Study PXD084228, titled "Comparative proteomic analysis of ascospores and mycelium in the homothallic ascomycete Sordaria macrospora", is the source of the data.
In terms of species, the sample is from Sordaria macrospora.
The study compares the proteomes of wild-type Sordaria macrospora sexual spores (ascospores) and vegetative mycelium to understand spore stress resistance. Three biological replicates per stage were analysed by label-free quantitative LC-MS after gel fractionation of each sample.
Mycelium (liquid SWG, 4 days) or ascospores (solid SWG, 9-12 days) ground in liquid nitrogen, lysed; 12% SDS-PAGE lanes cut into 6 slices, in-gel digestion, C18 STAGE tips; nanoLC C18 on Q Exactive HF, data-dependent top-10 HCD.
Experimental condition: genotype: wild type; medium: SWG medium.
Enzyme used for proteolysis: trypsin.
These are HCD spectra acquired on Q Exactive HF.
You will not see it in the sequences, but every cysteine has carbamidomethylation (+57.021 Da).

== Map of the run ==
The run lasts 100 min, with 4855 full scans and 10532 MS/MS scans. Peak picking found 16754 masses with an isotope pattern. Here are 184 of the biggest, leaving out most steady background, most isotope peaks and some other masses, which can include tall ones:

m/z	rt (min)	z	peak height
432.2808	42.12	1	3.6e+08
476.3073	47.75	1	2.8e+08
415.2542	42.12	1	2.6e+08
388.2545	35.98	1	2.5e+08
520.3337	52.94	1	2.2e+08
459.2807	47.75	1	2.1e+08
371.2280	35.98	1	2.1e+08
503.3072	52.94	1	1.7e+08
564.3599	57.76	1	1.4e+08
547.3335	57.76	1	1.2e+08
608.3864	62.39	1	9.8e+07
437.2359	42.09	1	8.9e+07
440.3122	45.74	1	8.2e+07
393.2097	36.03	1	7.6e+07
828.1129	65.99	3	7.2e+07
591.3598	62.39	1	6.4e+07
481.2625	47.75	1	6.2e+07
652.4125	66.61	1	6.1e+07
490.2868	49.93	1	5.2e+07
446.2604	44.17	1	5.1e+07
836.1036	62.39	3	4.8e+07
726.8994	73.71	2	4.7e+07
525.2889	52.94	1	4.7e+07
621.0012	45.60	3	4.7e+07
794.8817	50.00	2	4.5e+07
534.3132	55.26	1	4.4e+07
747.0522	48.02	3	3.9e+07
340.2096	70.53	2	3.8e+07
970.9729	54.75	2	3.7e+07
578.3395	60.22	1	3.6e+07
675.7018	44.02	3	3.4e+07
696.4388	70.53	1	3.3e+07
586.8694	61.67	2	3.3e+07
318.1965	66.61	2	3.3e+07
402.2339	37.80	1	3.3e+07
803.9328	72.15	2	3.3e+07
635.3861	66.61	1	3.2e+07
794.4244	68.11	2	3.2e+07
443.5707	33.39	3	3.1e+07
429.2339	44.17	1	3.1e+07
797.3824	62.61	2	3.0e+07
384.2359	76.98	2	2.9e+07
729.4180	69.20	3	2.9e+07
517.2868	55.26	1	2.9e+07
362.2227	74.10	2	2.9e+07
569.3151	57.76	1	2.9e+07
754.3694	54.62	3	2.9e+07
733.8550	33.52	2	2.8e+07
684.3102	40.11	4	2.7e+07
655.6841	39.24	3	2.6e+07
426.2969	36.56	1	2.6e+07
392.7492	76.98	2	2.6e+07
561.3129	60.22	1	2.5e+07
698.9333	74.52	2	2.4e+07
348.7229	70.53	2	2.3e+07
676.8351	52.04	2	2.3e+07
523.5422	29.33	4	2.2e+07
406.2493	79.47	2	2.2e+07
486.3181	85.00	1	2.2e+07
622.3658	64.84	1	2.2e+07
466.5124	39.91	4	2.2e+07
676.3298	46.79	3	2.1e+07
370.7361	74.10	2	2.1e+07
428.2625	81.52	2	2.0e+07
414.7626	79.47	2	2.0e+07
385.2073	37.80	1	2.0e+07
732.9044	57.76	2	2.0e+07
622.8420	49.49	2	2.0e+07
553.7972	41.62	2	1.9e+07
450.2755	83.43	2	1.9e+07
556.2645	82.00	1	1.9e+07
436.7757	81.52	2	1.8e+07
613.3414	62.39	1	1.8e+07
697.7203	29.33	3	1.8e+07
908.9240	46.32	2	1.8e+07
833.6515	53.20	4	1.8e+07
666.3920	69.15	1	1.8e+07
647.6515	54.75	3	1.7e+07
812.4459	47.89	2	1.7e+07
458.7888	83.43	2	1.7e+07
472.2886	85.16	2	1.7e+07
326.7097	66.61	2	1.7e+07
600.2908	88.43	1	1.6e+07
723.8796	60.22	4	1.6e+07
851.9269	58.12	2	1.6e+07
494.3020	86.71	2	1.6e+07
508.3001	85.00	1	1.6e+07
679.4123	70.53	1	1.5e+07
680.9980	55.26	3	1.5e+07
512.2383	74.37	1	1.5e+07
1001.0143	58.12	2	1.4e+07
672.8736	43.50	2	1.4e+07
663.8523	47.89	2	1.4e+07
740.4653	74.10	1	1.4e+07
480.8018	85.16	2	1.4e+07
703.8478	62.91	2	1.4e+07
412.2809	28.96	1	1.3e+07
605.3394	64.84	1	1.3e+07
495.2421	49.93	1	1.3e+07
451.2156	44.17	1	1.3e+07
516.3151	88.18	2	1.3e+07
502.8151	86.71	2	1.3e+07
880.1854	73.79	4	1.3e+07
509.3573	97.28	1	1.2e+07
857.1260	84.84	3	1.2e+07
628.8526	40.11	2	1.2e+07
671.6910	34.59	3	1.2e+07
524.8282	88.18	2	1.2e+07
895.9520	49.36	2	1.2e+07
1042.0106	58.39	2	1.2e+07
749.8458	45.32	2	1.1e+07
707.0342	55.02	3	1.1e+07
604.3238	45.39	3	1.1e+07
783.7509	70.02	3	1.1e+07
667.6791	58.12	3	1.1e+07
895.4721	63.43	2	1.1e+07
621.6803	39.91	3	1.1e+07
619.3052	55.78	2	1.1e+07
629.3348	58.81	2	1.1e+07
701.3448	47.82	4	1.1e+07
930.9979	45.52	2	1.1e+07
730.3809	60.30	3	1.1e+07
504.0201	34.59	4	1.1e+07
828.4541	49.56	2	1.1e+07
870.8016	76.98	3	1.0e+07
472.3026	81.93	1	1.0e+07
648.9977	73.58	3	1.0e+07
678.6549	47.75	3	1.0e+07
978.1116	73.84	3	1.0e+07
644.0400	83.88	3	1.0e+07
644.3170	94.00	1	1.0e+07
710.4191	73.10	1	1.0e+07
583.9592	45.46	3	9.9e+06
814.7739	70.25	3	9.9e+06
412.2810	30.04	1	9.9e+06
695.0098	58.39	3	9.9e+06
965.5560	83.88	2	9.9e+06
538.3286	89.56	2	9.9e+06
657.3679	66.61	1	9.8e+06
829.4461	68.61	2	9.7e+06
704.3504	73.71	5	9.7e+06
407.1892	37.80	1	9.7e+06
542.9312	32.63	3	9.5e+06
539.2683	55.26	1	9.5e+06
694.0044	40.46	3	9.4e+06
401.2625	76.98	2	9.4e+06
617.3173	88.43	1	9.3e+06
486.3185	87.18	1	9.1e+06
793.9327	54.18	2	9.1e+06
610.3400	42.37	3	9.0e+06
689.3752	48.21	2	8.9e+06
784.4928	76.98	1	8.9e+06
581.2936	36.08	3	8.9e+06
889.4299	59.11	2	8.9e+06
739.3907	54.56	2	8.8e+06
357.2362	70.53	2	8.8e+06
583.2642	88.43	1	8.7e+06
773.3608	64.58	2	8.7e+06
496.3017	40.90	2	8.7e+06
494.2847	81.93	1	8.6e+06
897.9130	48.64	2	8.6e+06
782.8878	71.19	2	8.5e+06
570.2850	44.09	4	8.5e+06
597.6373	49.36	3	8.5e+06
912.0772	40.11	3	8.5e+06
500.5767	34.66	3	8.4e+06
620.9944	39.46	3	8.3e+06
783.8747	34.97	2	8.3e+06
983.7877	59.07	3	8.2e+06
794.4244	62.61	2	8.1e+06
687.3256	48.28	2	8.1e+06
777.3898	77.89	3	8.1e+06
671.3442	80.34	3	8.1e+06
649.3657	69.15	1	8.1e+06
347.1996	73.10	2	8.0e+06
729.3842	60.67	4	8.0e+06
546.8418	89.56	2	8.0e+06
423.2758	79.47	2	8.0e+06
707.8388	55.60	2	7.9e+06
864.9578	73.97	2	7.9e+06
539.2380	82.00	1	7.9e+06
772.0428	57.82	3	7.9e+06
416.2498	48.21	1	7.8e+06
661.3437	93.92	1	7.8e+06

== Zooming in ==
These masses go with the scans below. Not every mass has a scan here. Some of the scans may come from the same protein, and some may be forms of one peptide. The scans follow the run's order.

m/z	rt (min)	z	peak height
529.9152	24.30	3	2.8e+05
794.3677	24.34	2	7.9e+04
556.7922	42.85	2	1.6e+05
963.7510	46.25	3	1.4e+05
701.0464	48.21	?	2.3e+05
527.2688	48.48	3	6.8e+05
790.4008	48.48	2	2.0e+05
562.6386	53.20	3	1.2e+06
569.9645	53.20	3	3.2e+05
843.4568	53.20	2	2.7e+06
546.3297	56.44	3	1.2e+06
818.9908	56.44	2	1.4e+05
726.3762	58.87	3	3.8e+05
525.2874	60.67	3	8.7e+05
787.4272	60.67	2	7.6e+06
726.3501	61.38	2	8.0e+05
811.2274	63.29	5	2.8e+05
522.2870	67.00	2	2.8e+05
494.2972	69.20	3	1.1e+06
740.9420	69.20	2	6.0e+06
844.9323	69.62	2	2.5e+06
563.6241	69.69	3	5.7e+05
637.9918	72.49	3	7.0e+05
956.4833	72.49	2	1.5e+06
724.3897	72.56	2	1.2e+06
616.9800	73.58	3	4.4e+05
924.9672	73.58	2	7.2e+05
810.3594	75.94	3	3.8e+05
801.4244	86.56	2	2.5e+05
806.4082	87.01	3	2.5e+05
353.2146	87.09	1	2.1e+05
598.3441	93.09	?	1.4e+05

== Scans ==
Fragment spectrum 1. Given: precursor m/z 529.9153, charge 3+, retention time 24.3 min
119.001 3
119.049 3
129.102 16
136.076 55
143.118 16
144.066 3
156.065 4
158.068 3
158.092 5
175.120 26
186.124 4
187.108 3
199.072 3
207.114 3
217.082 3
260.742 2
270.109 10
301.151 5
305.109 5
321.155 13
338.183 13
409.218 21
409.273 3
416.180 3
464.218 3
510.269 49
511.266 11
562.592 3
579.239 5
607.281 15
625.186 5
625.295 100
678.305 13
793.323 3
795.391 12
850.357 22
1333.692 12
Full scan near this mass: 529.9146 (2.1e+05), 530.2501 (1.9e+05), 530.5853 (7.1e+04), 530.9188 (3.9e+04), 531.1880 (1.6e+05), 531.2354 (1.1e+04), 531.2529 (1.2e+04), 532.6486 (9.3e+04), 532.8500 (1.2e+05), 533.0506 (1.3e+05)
Candidate: YGKDDVDGIDTAYR (confidence 0.99)
Peak labels: {"175.120": "y1", "338.183": "y2", "409.218": "y3", "510.269": "y4", "625.295": "y5", "795.391": "y7", "464.218": "b4", "579.239": "b5", "678.305": "b6", "793.323": "b7", "850.357": "b8", "158.092": "y1-NH3", "321.155": "y2-NH3", "607.281": "y5-H2O", "186.124": "int. GK", "199.072": "int. DT-H2O", "217.082": "int. DT", "301.151": "int. GKD", "416.180": "int. GKDD", "136.076": "imm. Y"}

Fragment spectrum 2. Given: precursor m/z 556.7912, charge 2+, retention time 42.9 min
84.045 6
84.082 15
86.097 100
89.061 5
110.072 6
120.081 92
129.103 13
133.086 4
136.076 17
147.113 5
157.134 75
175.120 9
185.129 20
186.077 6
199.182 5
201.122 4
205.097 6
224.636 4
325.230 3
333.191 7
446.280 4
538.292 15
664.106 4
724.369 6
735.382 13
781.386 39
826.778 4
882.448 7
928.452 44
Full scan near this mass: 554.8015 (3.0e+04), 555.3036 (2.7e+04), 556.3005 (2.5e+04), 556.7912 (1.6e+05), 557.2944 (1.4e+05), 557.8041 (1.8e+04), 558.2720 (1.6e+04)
Candidate: AIFGS(fo)YLASR (confidence 0.85)
Peak labels: {"175.120": "y1", "333.191": "y3", "446.280": "y4", "724.369": "y6", "781.386": "y7", "928.452": "y8", "185.129": "b2", "157.134": "a2", "205.097": "int. FG", "86.097": "imm. L/I", "120.081": "imm. F", "136.076": "imm. Y"}

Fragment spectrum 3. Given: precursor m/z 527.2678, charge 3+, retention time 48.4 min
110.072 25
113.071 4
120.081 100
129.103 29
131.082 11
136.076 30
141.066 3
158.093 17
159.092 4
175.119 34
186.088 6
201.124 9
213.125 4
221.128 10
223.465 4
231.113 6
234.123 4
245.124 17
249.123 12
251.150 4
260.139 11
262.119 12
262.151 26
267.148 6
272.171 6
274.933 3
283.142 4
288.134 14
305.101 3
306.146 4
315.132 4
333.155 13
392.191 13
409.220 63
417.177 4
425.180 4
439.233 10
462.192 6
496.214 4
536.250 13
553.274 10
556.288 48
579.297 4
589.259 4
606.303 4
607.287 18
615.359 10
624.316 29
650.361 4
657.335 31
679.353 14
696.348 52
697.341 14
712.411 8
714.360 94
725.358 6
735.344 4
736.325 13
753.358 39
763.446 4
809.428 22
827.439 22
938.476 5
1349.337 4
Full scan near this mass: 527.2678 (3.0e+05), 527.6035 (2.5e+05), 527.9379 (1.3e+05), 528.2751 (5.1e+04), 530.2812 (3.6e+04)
Candidate: KYFNAEIGTFFSR (confidence 0.99)
Peak labels: {"175.119": "y1", "262.151": "y2", "409.220": "y3", "556.288": "y4", "657.335": "y5", "714.360": "y6", "827.439": "y7", "439.233": "b3", "553.274": "b4", "624.316": "b5", "753.358": "b6", "158.093": "y1-NH3", "245.124": "y2-NH3", "392.191": "y3-NH3", "696.348": "y6-H2O", "809.428": "y7-H2O", "938.476": "y8-H2O", "536.250": "b4-NH3", "606.303": "b5-H2O", "607.287": "b5-NH3", "735.344": "b6-H2O", "736.325": "b6-NH3", "725.358": "a6", "186.088": "int. NA", "221.128": "int. TF-CO", "231.113": "int. TF-H2O", "234.123": "int. FN-CO", "249.123": "int. TF", "262.119": "int. FN", "288.134": "int. GTF-H2O", "306.146": "int. GTF", "315.132": "int. NAE", "333.155": "int. FNA", "425.180": "int. YFN", "120.081": "imm. F", "136.076": "imm. Y"}

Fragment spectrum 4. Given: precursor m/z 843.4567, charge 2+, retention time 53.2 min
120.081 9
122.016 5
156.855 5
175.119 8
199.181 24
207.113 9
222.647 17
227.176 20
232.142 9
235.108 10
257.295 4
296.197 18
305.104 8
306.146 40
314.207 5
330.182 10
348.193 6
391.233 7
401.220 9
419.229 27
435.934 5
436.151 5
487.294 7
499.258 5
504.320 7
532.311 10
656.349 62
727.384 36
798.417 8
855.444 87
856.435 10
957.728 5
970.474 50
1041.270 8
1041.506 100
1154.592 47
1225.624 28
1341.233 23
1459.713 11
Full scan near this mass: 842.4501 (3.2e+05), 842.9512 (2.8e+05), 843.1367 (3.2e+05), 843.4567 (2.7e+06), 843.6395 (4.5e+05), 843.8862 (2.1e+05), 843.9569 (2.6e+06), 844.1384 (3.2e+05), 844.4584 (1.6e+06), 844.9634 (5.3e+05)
Candidate: LLSFAIADGAAPNNVGR (confidence 0.99)
Peak labels: {"175.119": "y1", "232.142": "y2", "656.349": "y6", "727.384": "y7", "798.417": "y8", "855.444": "y9", "970.474": "y10", "1041.506": "y11", "1154.592": "y12", "1225.624": "y13", "1459.713": "y15", "227.176": "b2", "314.207": "b3", "532.311": "b5", "296.197": "b3-H2O", "199.181": "a2", "504.320": "a5", "207.113": "int. SF-CO", "235.108": "int. SF", "306.146": "int. SFA", "330.182": "int. LSF-H2O", "348.193": "int. LSF", "419.229": "int. LSFA", "120.081": "imm. F"}

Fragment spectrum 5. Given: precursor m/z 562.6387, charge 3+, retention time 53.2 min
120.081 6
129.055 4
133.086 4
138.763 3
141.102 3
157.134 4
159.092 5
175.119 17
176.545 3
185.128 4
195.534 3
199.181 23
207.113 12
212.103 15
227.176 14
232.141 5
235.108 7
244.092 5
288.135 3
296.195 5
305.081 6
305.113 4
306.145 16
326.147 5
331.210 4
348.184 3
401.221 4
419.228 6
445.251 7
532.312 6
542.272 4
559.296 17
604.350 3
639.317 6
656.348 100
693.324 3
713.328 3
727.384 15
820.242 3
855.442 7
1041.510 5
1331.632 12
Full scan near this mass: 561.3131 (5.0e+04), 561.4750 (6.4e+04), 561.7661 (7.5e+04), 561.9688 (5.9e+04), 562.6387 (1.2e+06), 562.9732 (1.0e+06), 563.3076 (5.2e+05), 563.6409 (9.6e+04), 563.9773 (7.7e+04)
The same neutral mass as scan 4, at another charge and at about the same time. The peaks in common include that scan's b2, b5, y1, y2, y6, y7, y9 and y11.
Candidate: LLSFAIADGAAPNNVGR (confidence 0.99)
Peak labels: {"175.119": "y1", "232.141": "y2", "331.210": "y3", "445.251": "y4", "559.296": "y5", "656.348": "y6", "727.384": "y7", "855.442": "y9", "1041.510": "y11", "227.176": "b2", "532.312": "b5", "542.272": "y5-NH3", "639.317": "y6-NH3", "296.195": "b3-H2O", "199.181": "a2", "157.134": "int. AI-CO", "185.128": "int. AI", "207.113": "int. SF-CO", "212.103": "int. PN", "235.108": "int. SF", "244.092": "int. ADG", "288.135": "int. SFA-H2O", "306.145": "int. SFA", "326.147": "int. PNN", "419.228": "int. LSFA", "120.081": "imm. F"}

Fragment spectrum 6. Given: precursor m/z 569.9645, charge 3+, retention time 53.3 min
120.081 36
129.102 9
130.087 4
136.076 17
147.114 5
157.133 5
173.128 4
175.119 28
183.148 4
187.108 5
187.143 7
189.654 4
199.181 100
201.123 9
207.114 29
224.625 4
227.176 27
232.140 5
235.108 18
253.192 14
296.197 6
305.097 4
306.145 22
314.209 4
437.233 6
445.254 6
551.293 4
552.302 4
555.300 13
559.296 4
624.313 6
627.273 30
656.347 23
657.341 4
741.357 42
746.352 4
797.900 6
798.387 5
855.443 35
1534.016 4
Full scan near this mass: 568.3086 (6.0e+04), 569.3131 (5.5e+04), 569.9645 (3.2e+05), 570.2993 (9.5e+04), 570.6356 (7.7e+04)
Against scan 4, the neutral mass is about 21.97 Da heavier. Shared peaks include scan 4's b2, b3, y1, y2, y6 and y9.
Candidate: LLSFAIADGAAPNNVGR plus a sodium ion in place of a proton (+21.982 Da), site not determined (confidence 0.90)
Peak labels: {"175.119": "y1", "232.140": "y2", "445.254": "y4", "559.296": "y5", "656.347": "y6", "855.443": "y9", "624.313": "y13^2", "741.357": "y15^2", "797.900": "y16^2", "227.176": "b2", "314.209": "b3", "296.197": "b3-H2O", "199.181": "a2", "173.128": "int. LS-CO", "201.123": "int. LS", "207.114": "int. SF-CO", "235.108": "int. SF", "306.145": "int. SFA", "120.081": "imm. F"}

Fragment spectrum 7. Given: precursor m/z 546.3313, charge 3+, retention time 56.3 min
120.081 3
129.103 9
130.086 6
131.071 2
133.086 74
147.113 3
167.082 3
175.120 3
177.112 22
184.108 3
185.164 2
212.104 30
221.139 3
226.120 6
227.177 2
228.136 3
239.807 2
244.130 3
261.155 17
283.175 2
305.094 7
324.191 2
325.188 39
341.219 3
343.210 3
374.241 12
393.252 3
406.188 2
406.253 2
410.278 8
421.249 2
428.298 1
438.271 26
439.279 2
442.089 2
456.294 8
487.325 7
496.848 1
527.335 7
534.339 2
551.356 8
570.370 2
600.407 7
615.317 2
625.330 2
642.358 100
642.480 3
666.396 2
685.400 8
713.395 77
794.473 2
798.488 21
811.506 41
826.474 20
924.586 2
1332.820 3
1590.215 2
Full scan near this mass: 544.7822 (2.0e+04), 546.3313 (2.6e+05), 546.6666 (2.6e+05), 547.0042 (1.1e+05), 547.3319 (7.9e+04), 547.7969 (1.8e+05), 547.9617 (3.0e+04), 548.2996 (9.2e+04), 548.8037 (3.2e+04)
Candidate: RSVLADALPNLLINK (confidence 0.99)
Peak labels: {"147.113": "y1", "261.155": "y2", "374.241": "y3", "487.325": "y4", "600.407": "y5", "811.506": "y7", "406.253": "y7^2", "924.586": "y8", "343.210": "b3", "456.294": "b4", "527.335": "b5", "642.358": "b6", "713.395": "b7", "826.474": "b8", "129.103": "y1-H2O", "130.086": "y1-NH3", "244.130": "y2-NH3", "794.473": "y7-NH3", "625.330": "b6-NH3", "428.298": "a4", "685.400": "a7", "798.488": "a8", "184.108": "int. PN-CO", "212.104": "int. PN", "227.177": "int. LL", "228.136": "int. NL", "325.188": "int. LPN", "341.219": "int. NLL", "438.271": "int. LPNL", "551.356": "int. PNLLI"}

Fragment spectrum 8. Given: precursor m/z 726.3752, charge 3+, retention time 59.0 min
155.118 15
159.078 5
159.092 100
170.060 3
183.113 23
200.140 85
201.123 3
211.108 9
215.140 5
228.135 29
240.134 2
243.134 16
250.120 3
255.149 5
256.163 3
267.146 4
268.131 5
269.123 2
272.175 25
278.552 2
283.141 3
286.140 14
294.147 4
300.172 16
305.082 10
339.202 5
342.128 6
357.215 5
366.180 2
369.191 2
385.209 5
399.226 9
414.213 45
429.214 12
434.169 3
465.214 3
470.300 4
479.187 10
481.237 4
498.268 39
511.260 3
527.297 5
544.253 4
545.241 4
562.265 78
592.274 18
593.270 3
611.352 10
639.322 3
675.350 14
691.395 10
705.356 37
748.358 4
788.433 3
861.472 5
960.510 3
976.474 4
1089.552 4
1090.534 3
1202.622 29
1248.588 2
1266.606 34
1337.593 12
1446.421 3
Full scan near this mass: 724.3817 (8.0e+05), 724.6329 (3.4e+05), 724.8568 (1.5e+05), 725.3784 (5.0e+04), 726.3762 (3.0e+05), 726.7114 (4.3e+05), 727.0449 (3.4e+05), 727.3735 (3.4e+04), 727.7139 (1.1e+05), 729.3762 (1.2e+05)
Candidate: NLWLEVGVPEDHIIPGNM(ox)K (confidence 0.99)
Peak labels: {"294.147": "y2", "465.214": "y4", "562.265": "y5", "675.350": "y6", "788.433": "y7", "1266.606": "y11", "228.135": "b2", "414.213": "b3", "527.297": "b4", "498.268": "y5-CH4SO", "545.241": "y5-NH3", "611.352": "y6-CH4SO", "1202.622": "y11-CH4SO", "1248.588": "y11-H2O", "211.108": "b2-NH3", "639.322": "b5-NH3", "200.140": "a2", "215.140": "int. LE-CO", "243.134": "int. LE", "256.163": "int. VGV", "268.131": "int. EVG-H2O", "269.123": "int. PGN", "272.175": "int. LW-CO", "286.140": "int. EVG", "300.172": "int. LW", "342.128": "int. PED", "385.209": "int. EVGV", "399.226": "int. LEVG", "429.214": "int. WLE", "479.187": "int. PEDH", "592.274": "int. PEDHI", "705.356": "int. PEDHII", "159.092": "imm. W"}

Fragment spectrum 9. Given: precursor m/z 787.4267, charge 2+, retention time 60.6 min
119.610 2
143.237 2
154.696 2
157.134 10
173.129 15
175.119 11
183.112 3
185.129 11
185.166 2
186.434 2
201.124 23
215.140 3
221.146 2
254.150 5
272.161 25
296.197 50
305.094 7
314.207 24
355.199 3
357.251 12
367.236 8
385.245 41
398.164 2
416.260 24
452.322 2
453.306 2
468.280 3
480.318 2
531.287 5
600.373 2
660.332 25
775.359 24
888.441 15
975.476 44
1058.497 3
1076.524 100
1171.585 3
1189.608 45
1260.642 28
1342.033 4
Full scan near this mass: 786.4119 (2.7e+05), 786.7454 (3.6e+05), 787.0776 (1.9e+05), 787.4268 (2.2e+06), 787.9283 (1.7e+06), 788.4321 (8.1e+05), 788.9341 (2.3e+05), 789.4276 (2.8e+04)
Candidate: LSLAITSLDEDLQR (confidence 0.99)
Peak labels: {"175.119": "y1", "416.260": "y3", "531.287": "y4", "660.332": "y5", "775.359": "y6", "888.441": "y7", "975.476": "y8", "1076.524": "y9", "1189.608": "y10", "1260.642": "y11", "201.124": "b2", "314.207": "b3", "385.245": "b4", "1171.585": "y10-H2O", "183.112": "b2-H2O", "296.197": "b3-H2O", "367.236": "b4-H2O", "480.318": "b5-H2O", "173.129": "a2", "357.251": "a4", "157.134": "int. LA-CO", "185.129": "int. LA", "215.140": "int. IT", "254.150": "int. SLA-H2O", "272.161": "int. SLA"}

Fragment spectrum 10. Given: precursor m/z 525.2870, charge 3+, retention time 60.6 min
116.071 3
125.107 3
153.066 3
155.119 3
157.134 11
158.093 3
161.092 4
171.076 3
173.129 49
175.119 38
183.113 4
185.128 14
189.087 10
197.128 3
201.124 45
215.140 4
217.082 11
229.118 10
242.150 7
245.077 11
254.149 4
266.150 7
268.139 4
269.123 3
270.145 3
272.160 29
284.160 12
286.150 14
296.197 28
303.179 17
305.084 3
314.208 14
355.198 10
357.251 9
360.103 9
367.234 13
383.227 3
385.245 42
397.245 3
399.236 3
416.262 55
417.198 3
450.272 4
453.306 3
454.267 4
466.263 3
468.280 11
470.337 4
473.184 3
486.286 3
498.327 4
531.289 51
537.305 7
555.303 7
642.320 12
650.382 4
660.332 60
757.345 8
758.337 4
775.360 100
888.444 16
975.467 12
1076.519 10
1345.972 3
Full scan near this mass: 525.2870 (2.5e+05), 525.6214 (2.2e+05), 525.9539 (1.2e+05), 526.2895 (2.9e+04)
The same neutral mass as scan 9, in a different charge state and at about the same time. The peaks in common include that scan's y1, y3, y4, y5, y6, y7, y8 and y9.
Candidate: LSLAITSLDEDLQR (confidence 0.99)
Peak labels: {"175.119": "y1", "303.179": "y2", "416.262": "y3", "531.289": "y4", "266.150": "y4^2", "660.332": "y5", "775.360": "y6", "888.444": "y7", "975.467": "y8", "1076.519": "y9", "201.124": "b2", "314.208": "b3", "385.245": "b4", "498.327": "b5", "158.093": "y1-NH3", "286.150": "y2-NH3", "399.236": "y3-NH3", "642.320": "y5-H2O", "757.345": "y6-H2O", "758.337": "y6-NH3", "183.113": "b2-H2O", "296.197": "b3-H2O", "367.234": "b4-H2O", "173.129": "a2", "357.251": "a4", "470.337": "a5", "157.134": "int. LA-CO", "161.092": "int. TS-CO", "171.076": "int. TS-H2O", "185.128": "int. LA", "189.087": "int. TS", "197.128": "int. IT-H2O", "215.140": "int. IT", "217.082": "int. DE-CO", "229.118": "int. LD", "242.150": "int. LQ", "245.077": "int. DE", "254.149": "int. SLA-H2O", "272.160": "int. SLA", "360.103": "int. DED", "417.198": "int. TSLD"}

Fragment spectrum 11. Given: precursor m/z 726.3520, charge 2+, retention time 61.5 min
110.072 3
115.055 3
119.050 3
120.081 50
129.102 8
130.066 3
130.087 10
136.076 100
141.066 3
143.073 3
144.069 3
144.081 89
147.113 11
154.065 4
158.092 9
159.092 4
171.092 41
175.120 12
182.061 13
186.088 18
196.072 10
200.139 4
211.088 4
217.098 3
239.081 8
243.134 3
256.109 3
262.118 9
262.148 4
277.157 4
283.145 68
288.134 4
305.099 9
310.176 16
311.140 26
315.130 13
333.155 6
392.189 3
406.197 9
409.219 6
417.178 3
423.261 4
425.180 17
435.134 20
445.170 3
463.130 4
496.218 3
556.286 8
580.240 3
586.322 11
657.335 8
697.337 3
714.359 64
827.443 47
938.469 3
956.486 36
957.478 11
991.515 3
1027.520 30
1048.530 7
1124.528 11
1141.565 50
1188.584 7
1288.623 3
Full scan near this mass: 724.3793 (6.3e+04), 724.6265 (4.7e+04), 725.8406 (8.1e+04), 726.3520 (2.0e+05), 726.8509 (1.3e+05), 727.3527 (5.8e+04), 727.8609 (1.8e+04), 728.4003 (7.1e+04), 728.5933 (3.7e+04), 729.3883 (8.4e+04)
Relative to scan 3, this peptide measures about 128.09 Da lighter. Shared peaks include that scan's y1, y2, y3, y4, y5, y6 and y7. Shifted by that mass: that scan's b3 to 311.140 (b2 here), b4 to 425.180 (b3 here), b5 to 496.218 (b4 here).
Candidate: YFNAEIGTFFSR (confidence 0.99)
Peak labels: {"175.120": "y1", "262.148": "y2", "409.219": "y3", "556.286": "y4", "657.335": "y5", "714.359": "y6", "827.443": "y7", "956.486": "y8", "1027.520": "y9", "1141.565": "y10", "1288.623": "y11", "311.140": "b2", "425.180": "b3", "496.218": "b4", "158.092": "y1-NH3", "392.189": "y3-NH3", "697.337": "y6-NH3", "938.469": "y8-H2O", "1124.528": "y10-NH3", "283.145": "a2", "186.088": "int. NA", "243.134": "int. EI", "262.118": "int. FN", "315.130": "int. NAE", "333.155": "int. FNA", "120.081": "imm. F", "136.076": "imm. Y"}

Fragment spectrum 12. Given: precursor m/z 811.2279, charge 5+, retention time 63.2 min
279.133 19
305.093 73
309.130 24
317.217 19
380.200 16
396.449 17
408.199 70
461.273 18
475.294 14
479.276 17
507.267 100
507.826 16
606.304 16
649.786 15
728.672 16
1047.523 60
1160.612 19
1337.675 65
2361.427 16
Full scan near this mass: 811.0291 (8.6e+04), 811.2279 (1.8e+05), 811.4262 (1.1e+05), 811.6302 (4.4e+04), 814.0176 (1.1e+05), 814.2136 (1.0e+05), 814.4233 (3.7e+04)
Candidate: GHNVVPSSSVVPHNDPTLLFTNAGM(ox)NQFKPIFLGTIGK via the M+2 peak (confidence 0.45)
Peak labels: {"317.217": "y3", "475.294": "y5", "309.130": "b3", "408.199": "b4", "507.267": "b5", "1160.612": "b12"}

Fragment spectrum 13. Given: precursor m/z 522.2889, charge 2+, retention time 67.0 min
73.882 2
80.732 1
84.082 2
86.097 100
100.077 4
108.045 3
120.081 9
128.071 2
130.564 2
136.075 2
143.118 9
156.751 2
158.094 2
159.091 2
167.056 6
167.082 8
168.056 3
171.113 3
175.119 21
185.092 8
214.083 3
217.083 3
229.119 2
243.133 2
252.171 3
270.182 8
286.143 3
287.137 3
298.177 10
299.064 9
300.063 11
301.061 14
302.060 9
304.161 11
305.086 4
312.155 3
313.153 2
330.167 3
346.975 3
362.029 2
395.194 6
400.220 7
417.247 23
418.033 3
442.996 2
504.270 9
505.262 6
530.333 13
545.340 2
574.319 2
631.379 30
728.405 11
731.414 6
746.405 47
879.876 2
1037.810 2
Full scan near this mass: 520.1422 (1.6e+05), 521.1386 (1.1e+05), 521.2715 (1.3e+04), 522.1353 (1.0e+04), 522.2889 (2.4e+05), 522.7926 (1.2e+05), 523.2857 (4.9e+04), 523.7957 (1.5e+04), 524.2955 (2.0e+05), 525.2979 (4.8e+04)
Candidate: (fo)-VGLDTIIER (confidence 0.90)
Peak labels: {"175.119": "y1", "304.161": "y2", "417.247": "y3", "530.333": "y4", "631.379": "y5", "746.405": "y6", "128.071": "b1", "185.092": "b2", "298.177": "b3", "158.094": "y1-NH3", "287.137": "y2-NH3", "400.220": "y3-NH3", "167.082": "b2-H2O", "395.194": "b4-H2O", "100.077": "a1", "270.182": "a3", "143.118": "int. GL-CO", "171.113": "int. GL", "217.083": "int. DT", "229.119": "int. LD", "243.133": "int. IE", "286.143": "int. GLD", "312.155": "int. LDT-H2O", "330.167": "int. LDT", "86.097": "imm. L/I"}

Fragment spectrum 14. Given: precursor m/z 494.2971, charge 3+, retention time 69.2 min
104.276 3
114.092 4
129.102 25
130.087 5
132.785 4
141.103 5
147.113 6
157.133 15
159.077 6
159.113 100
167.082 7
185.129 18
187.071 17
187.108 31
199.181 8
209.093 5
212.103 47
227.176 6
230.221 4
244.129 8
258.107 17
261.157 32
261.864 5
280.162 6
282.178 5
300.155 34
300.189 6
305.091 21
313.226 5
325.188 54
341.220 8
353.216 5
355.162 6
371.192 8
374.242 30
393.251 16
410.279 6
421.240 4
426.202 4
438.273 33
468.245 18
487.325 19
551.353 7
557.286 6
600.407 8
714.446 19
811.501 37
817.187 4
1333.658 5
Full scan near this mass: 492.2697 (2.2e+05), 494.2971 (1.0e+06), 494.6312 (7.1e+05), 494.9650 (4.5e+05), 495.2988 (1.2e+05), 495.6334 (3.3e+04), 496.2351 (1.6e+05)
Against scan 7, the neutral mass is about 156.10 Da lighter. Shared peaks include scan 7's y1, y2, y3, y4, y5 and y7. Shifted by that mass: scan 7's b3 to 187.108 (b2 here), b4 to 300.189 (b3 here), b7 to 557.286 (b6 here).
Candidate: SVLADALPNLLINK (confidence 0.99)
Peak labels: {"147.113": "y1", "261.157": "y2", "374.242": "y3", "487.325": "y4", "600.407": "y5", "714.446": "y6", "811.501": "y7", "187.108": "b2", "300.189": "b3", "557.286": "b6", "129.102": "y1-H2O", "130.087": "y1-NH3", "244.129": "y2-NH3", "282.178": "b3-H2O", "353.216": "b4-H2O", "468.245": "b5-H2O", "159.113": "a2", "157.133": "int. LA-CO", "159.077": "int. AD-CO", "185.129": "int. LA", "187.071": "int. AD", "199.181": "int. LL-CO", "212.103": "int. PN", "227.176": "int. LL", "258.107": "int. ADA", "300.155": "int. LAD", "325.188": "int. LPN", "341.220": "int. NLL", "371.192": "int. LADA", "438.273": "int. LPNL", "551.353": "int. PNLLI"}

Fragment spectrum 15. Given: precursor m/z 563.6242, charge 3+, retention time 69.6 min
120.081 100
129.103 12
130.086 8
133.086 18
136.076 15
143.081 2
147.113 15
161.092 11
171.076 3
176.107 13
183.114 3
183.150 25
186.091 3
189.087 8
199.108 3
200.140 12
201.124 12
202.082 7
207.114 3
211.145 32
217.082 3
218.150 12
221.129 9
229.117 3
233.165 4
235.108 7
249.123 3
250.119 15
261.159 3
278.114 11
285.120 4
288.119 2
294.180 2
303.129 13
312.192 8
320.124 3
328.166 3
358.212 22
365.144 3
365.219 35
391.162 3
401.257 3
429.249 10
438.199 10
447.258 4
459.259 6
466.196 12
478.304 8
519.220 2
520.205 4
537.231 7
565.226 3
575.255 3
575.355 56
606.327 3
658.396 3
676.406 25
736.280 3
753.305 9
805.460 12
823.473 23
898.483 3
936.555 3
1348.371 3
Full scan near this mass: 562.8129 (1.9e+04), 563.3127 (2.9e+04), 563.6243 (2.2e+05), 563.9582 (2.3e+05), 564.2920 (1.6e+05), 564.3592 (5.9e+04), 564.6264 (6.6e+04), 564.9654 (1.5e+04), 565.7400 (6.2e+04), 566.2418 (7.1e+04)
Candidate: TSNYATDIFTPLFAK (confidence 0.99)
Peak labels: {"147.113": "y1", "218.150": "y2", "365.219": "y3", "183.114": "y3^2", "478.304": "y4", "575.355": "y5", "676.406": "y6", "823.473": "y7", "936.555": "y8", "189.087": "b2", "303.129": "b3", "466.196": "b4", "537.231": "b5", "753.305": "b7", "129.103": "y1-H2O", "130.086": "y1-NH3", "200.140": "y2-H2O", "201.124": "y2-NH3", "658.396": "y6-H2O", "805.460": "y7-H2O", "171.076": "b2-H2O", "285.120": "b3-H2O", "519.220": "b5-H2O", "520.205": "b5-NH3", "736.280": "b7-NH3", "161.092": "a2", "438.199": "a4", "183.150": "int. PL-CO", "199.108": "int. TP", "202.082": "int. SN", "207.114": "int. YA-CO", "211.145": "int. PL", "217.082": "int. TD", "221.129": "int. FT-CO", "229.117": "int. DI", "233.165": "int. IF-CO", "235.108": "int. YA", "249.123": "int. FT", "250.119": "int. NY-CO", "261.159": "int. IF", "278.114": "int. NY", "288.119": "int. ATD", "294.180": "int. TPL-H2O", "312.192": "int. TPL", "358.212": "int. PLF", "365.144": "int. SNY", "429.249": "int. PLFA", "459.259": "int. IFTP", "120.081": "imm. F", "136.076": "imm. Y"}

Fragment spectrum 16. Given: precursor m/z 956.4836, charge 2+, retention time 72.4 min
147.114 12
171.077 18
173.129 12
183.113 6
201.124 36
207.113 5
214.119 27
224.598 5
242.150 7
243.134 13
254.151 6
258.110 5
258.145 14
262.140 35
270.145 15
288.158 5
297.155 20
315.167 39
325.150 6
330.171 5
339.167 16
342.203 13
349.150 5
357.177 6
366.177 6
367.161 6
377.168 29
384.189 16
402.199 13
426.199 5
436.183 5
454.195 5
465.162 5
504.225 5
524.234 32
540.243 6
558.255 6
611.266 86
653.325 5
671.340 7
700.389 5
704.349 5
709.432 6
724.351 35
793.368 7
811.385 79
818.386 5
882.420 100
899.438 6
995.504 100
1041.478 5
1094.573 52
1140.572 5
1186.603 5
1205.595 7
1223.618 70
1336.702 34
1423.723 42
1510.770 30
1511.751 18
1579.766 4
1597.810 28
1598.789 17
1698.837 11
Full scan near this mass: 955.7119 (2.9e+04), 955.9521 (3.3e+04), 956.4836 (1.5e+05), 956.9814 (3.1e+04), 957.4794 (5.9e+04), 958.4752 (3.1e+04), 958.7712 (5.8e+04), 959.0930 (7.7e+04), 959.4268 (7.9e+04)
Candidate: GGVTSSSLEVLASLSFDDK (confidence 0.99)
Peak labels: {"147.114": "y1", "262.140": "y2", "377.168": "y3", "524.234": "y4", "611.266": "y5", "724.351": "y6", "811.385": "y7", "882.420": "y8", "995.504": "y9", "1094.573": "y10", "1223.618": "y11", "1336.702": "y12", "1423.723": "y13", "1510.770": "y14", "1597.810": "y15", "1698.837": "y16", "214.119": "b3", "315.167": "b4", "402.199": "b5", "818.386": "b9", "793.368": "y7-H2O", "1205.595": "y11-H2O", "297.155": "b4-H2O", "384.189": "b5-H2O", "558.255": "b7-H2O", "671.340": "b8-H2O", "173.129": "int. VT-CO", "183.113": "int. VT-H2O", "201.124": "int. VT", "243.134": "int. LE", "258.145": "int. GVT", "270.145": "int. VTS-H2O", "288.158": "int. VTS", "342.203": "int. LEV", "465.162": "int. SFDD"}

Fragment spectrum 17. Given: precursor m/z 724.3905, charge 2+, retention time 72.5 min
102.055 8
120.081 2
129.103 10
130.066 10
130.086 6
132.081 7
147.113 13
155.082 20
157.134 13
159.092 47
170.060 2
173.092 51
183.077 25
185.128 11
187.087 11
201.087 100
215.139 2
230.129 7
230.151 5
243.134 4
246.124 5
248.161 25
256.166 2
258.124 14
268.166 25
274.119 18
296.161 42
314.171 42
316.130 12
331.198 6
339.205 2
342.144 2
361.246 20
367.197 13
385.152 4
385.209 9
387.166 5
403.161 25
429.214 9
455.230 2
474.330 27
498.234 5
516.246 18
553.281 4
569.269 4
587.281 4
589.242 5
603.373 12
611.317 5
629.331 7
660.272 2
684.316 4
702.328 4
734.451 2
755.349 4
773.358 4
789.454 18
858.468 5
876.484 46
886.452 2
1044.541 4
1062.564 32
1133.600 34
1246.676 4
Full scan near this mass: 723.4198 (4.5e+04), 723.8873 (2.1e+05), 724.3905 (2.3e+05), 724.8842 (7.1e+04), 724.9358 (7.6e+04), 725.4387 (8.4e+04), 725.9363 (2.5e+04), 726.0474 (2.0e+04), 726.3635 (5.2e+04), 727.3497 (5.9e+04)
Candidate: EAIAWSWELLTK via the M+1 peak (confidence 0.99)
Peak labels: {"147.113": "y1", "248.161": "y2", "361.246": "y3", "474.330": "y4", "603.373": "y5", "789.454": "y6", "876.484": "y7", "1062.564": "y8", "1133.600": "y9", "1246.676": "y10", "201.087": "b2", "314.171": "b3", "385.209": "b4", "129.103": "y1-H2O", "130.086": "y1-NH3", "230.151": "y2-H2O", "858.468": "y7-H2O", "183.077": "b2-H2O", "296.161": "b3-H2O", "367.197": "b4-H2O", "553.281": "b5-H2O", "102.055": "a1", "173.092": "a2", "157.134": "int. AI-CO", "185.128": "int. AI", "215.139": "int. LT", "230.129": "int. AW-CO", "243.134": "int. EL", "246.124": "int. WS-CO", "256.166": "int. AIA", "258.124": "int. AW", "274.119": "int. WS", "316.130": "int. WE", "385.152": "int. SWE-H2O", "403.161": "int. SWE", "429.214": "int. WEL", "516.246": "int. SWEL", "589.242": "int. WSWE", "159.092": "imm. W"}

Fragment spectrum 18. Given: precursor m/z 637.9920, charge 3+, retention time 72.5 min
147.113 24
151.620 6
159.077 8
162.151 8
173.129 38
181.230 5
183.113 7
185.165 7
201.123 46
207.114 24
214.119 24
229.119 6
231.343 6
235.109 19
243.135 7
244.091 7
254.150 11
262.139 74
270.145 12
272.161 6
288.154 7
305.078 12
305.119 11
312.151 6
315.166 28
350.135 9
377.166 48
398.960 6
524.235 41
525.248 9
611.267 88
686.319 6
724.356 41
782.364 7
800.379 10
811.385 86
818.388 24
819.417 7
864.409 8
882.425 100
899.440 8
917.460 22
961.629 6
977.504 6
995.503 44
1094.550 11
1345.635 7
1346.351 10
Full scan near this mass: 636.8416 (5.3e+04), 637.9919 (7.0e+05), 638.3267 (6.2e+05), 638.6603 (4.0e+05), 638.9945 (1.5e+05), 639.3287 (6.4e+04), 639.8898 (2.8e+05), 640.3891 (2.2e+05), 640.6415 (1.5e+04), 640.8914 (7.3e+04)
Same neutral mass as scan 16, in a different charge state and at about the same time. Recurring here: scan 16's y2, y3, y4, y5, y6, y7, y8 and y9.
Candidate: GGVTSSSLEVLASLSFDDK (confidence 0.99)
Peak labels: {"147.113": "y1", "262.139": "y2", "377.166": "y3", "524.235": "y4", "611.267": "y5", "724.356": "y6", "811.385": "y7", "882.425": "y8", "995.503": "y9", "214.119": "b3", "315.166": "b4", "818.388": "b9", "917.460": "b10", "864.409": "y8-H2O", "977.504": "y9-H2O", "800.379": "b9-H2O", "899.440": "b10-H2O", "159.077": "int. AS", "173.129": "int. VT-CO", "183.113": "int. VT-H2O", "201.123": "int. VT", "207.114": "int. SF-CO", "229.119": "int. EV", "235.109": "int. SF", "243.135": "int. LE", "254.150": "int. LAS-H2O", "270.145": "int. VTS-H2O", "272.161": "int. LAS", "288.154": "int. VTS", "350.135": "int. SFD"}

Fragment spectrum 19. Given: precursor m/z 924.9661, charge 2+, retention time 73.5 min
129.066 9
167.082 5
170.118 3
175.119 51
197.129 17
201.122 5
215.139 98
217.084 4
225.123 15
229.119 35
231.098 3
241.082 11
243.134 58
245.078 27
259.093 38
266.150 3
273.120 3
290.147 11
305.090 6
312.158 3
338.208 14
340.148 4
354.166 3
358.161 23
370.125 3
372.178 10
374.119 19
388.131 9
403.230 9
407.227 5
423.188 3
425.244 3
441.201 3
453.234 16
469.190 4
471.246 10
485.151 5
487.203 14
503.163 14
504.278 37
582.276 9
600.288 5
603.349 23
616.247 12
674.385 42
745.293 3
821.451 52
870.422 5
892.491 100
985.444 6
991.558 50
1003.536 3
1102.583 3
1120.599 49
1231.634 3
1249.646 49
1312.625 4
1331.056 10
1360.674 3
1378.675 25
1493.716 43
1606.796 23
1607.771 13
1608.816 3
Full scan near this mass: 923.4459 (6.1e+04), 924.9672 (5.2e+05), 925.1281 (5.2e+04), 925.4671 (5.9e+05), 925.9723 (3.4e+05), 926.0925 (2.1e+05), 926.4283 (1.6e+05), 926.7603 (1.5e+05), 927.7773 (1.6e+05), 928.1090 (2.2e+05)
Candidate: EILDEEEVAFAVTLDR (confidence 0.99)
Peak labels: {"175.119": "y1", "290.147": "y2", "403.230": "y3", "504.278": "y4", "603.349": "y5", "674.385": "y6", "821.451": "y7", "892.491": "y8", "991.558": "y9", "1120.599": "y10", "1249.646": "y11", "1493.716": "y13", "1606.796": "y14", "243.134": "b2", "471.246": "b4", "600.288": "b5", "273.120": "y2-NH3", "1102.583": "y10-H2O", "1231.634": "y11-H2O", "1360.674": "y12-H2O", "225.123": "b2-H2O", "338.208": "b3-H2O", "453.234": "b4-H2O", "582.276": "b5-H2O", "215.139": "a2", "201.122": "int. VT", "217.084": "int. DE-CO", "229.119": "int. LD", "245.078": "int. DE", "358.161": "int. LDE", "374.119": "int. DEE", "487.203": "int. LDEE", "503.163": "int. DEEE"}
Probable second peptide in the scan: EEILFM(ox)GPDENTADLVDWATEHAR, charge 3, m/z 925.76; its peaks: b2 259.093, b3 372.178, y7 870.422, y8 985.444, y11 1312.625

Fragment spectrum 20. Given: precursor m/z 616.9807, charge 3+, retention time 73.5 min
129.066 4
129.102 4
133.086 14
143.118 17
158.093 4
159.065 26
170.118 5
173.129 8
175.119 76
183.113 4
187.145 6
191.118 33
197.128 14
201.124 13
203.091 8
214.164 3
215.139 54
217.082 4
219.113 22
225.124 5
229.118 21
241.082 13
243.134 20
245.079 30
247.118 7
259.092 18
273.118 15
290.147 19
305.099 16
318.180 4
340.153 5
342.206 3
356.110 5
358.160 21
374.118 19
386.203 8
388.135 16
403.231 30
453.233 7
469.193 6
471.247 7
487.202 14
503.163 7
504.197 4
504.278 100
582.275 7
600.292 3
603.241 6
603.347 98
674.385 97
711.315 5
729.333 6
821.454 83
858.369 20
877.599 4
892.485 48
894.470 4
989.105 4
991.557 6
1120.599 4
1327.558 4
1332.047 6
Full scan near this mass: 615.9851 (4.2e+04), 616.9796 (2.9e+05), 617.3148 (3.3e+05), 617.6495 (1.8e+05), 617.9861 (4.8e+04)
The same neutral mass as scan 19, in a different charge state and at about the same time. Shared peaks include that scan's y3, y4, y5, y6, y7, y8, y9 and y10.
Candidate: EILDEEEVAFAVTLDR (confidence 0.98)
Peak labels: {"175.119": "y1", "290.147": "y2", "403.231": "y3", "504.278": "y4", "603.347": "y5", "674.385": "y6", "821.454": "y7", "892.485": "y8", "991.557": "y9", "1120.599": "y10", "243.134": "b2", "471.247": "b4", "600.292": "b5", "729.333": "b6", "858.369": "b7", "158.093": "y1-NH3", "273.118": "y2-NH3", "386.203": "y3-NH3", "225.124": "b2-H2O", "453.233": "b4-H2O", "582.275": "b5-H2O", "711.315": "b6-H2O", "215.139": "a2", "173.129": "int. VT-CO", "183.113": "int. VT-H2O", "191.118": "int. AF-CO", "201.124": "int. VT", "217.082": "int. DE-CO", "219.113": "int. AF", "229.118": "int. LD", "241.082": "int. EE-H2O", "245.079": "int. DE", "259.092": "int. EE", "318.180": "int. VAF", "340.153": "int. LDE-H2O", "342.206": "int. ILD", "356.110": "int. DEE-H2O", "358.160": "int. LDE", "374.118": "int. DEE", "388.135": "int. EEE", "487.202": "int. LDEE", "503.163": "int. DEEE"}

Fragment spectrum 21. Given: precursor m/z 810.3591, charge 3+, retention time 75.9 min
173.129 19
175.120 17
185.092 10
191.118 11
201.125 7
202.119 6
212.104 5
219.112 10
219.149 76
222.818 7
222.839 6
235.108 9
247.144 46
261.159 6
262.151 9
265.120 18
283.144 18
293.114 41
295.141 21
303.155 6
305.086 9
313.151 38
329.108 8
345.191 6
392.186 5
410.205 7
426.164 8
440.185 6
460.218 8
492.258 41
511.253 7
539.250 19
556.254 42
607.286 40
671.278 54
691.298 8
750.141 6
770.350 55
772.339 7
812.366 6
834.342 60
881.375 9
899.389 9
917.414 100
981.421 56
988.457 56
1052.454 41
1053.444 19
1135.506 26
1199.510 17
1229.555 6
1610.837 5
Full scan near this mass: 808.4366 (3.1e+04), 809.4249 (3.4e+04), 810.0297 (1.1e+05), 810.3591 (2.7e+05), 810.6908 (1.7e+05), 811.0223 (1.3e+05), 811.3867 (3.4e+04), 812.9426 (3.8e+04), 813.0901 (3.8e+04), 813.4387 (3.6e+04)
Candidate: FVYEFGSSPSQFAFYDFM(ox)SR via the M+1 peak (confidence 0.95)
Peak labels: {"175.120": "y1", "262.151": "y2", "556.254": "y4", "671.278": "y5", "834.342": "y6", "981.421": "y7", "1052.454": "y8", "1199.510": "y9", "247.144": "b2", "410.205": "b3", "539.250": "b4", "917.414": "b8", "1229.555": "b11", "345.191": "y3-CH4SO", "492.258": "y4-CH4SO", "607.286": "y5-CH4SO", "770.350": "y6-CH4SO", "988.457": "y8-CH4SO", "812.366": "b7-H2O", "899.389": "b8-H2O", "219.149": "a2", "511.253": "a4", "185.092": "int. SP", "191.118": "int. FA-CO", "219.112": "int. FA", "265.120": "int. YE-CO", "293.114": "int. YE", "295.141": "int. PSQ-H2O", "313.151": "int. PSQ", "426.164": "int. FYD", "440.185": "int. YEF", "460.218": "int. PSQF"}

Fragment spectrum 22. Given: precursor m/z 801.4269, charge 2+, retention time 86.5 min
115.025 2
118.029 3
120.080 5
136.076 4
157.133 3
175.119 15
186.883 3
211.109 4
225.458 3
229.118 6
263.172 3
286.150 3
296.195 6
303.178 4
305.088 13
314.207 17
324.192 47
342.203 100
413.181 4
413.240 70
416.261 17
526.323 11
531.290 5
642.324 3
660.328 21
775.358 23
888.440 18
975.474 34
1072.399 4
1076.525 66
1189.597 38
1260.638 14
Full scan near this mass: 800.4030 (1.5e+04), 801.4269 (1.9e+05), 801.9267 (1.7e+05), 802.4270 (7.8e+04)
Compared with scan 10, the neutral mass is about 28.00 Da heavier. The peaks in common include scan 10's y2, y3, y4, y5, y6, y7, y8 and y9. Shifted by that mass: that scan's b2 to 229.118, b3 to 342.203, b4 to 413.240, b5 to 526.323.
Candidate: (fo)-LSLAITSLDEDLQR (confidence 0.85)
Peak labels: {"175.119": "y1", "303.178": "y2", "416.261": "y3", "531.290": "y4", "660.328": "y5", "775.358": "y6", "888.440": "y7", "975.474": "y8", "1076.525": "y9", "1189.597": "y10", "1260.638": "y11", "229.118": "b2", "342.203": "b3", "413.240": "b4", "526.323": "b5", "286.150": "y2-NH3", "642.324": "y5-H2O", "211.109": "b2-H2O", "324.192": "b3-H2O", "314.207": "a3"}

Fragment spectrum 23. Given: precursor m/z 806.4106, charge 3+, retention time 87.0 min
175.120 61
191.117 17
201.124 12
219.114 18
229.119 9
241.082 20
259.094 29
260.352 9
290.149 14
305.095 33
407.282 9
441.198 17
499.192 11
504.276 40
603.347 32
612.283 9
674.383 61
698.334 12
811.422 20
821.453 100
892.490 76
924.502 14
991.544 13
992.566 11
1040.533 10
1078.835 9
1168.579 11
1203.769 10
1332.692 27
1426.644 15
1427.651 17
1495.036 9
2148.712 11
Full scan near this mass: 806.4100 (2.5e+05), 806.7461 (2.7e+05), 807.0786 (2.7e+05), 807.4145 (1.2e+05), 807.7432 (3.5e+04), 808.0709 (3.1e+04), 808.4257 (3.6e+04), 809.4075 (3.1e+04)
Relative to scan 20, this peptide measures about 568.29 Da heavier. The peaks in common include that scan's y1, y2, y4, y5, y6, y7, y8 and y9. Moved by the same mass: that scan's b2 to 811.422 (b7 here), b5 to 1168.579 (b10 here), b7 to 1426.644 (b12 here).
Candidate: (pyro)-QTDIKEILDEEEVAFAVTLDR (confidence 0.99)
Peak labels: {"175.120": "y1", "290.149": "y2", "504.276": "y4", "603.347": "y5", "674.383": "y6", "821.453": "y7", "892.490": "y8", "991.544": "y9", "441.198": "b4", "698.334": "b6", "811.422": "b7", "924.502": "b8", "1168.579": "b10", "1426.644": "b12", "191.117": "int. AF-CO", "201.124": "int. VT", "219.114": "int. AF", "229.119": "int. DI", "241.082": "int. EE-H2O", "259.094": "int. EE", "1427.651": "b12 M+1"}

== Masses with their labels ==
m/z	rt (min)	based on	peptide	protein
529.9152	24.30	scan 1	YGKDDVDGIDTAYR	ALA1
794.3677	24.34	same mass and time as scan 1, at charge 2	YGKDDVDGIDTAYR	ALA1
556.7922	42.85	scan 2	AIFGS(fo)YLASR	NAD-specific glutamate dehydrogenase (A0A8S8ZTD9)
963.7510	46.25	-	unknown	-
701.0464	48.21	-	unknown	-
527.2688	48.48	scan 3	KYFNAEIGTFFSR	ALA1
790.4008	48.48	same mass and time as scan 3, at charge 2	KYFNAEIGTFFSR	ALA1
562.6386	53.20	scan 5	LLSFAIADGAAPNNVGR	ALA1
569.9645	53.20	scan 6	LLSFAIADGAAPNNVGR with a sodium ion in place of a proton (+21.982 Da); the site is not settled	ALA1
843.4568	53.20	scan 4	LLSFAIADGAAPNNVGR	ALA1
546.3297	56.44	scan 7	RSVLADALPNLLINK	NAD-specific glutamate dehydrogenase (A0A8S8ZTD9)
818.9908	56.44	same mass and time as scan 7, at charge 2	RSVLADALPNLLINK	NAD-specific glutamate dehydrogenase (A0A8S8ZTD9)
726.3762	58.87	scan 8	NLWLEVGVPEDHIIPGNM(ox)K	ALA1
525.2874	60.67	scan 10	LSLAITSLDEDLQR	NAD-specific glutamate dehydrogenase (A0A8S8ZTD9)
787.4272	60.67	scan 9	LSLAITSLDEDLQR	NAD-specific glutamate dehydrogenase (A0A8S8ZTD9)
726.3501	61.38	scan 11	YFNAEIGTFFSR	ALA1
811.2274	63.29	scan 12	GHNVVPSSSVVPHNDPTLLFTNAGM(ox)NQFKPIFLGTIGK via the M+2 peak (only a guess)	ALA1, if the peptide is right
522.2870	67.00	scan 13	(fo)-VGLDTIIER	NAD-specific glutamate dehydrogenase (A0A8S8ZTD9)
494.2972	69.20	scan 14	SVLADALPNLLINK	NAD-specific glutamate dehydrogenase (A0A8S8ZTD9)
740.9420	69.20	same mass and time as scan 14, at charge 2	SVLADALPNLLINK	NAD-specific glutamate dehydrogenase (A0A8S8ZTD9)
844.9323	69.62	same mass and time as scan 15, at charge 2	TSNYATDIFTPLFAK	ALA1
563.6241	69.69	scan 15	TSNYATDIFTPLFAK	ALA1
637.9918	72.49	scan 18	GGVTSSSLEVLASLSFDDK	NAD-specific glutamate dehydrogenase (A0A8S8ZTD9)
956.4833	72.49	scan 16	GGVTSSSLEVLASLSFDDK	NAD-specific glutamate dehydrogenase (A0A8S8ZTD9)
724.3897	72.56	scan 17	EAIAWSWELLTK via the M+1 peak	ALA1
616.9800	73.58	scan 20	EILDEEEVAFAVTLDR	ALA1
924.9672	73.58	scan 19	EILDEEEVAFAVTLDR	ALA1
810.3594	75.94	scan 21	FVYEFGSSPSQFAFYDFM(ox)SR via the M+1 peak	NAD-specific glutamate dehydrogenase (A0A8S8ZTD9)
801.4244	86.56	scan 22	(fo)-LSLAITSLDEDLQR	NAD-specific glutamate dehydrogenase (A0A8S8ZTD9)
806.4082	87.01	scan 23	(pyro)-QTDIKEILDEEEVAFAVTLDR	ALA1
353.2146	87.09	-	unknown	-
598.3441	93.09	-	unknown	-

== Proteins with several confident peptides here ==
- Scans 1, 3, 4, 5, 6, 8, 11, 15, 17, 19, 20 and 23: 9 peptides of Alanine--tRNA ligase (ALA1, A0A8S8ZG11). These scans cover residues 256-267, 297-315, 399-413, 427-440, 448-464, 481-493 and 513-533 of its 1102 residues. Scan 12 may belong here too.
- Scans 2, 7, 9, 10, 13, 14, 16, 18, 21 and 22: 7 peptides of NAD-specific glutamate dehydrogenase (SMACR_01896, A0A8S8ZTD9). These scans cover residues 924-942, 1000-1013, 1024-1047 and 1055-1084 of its 1092 residues.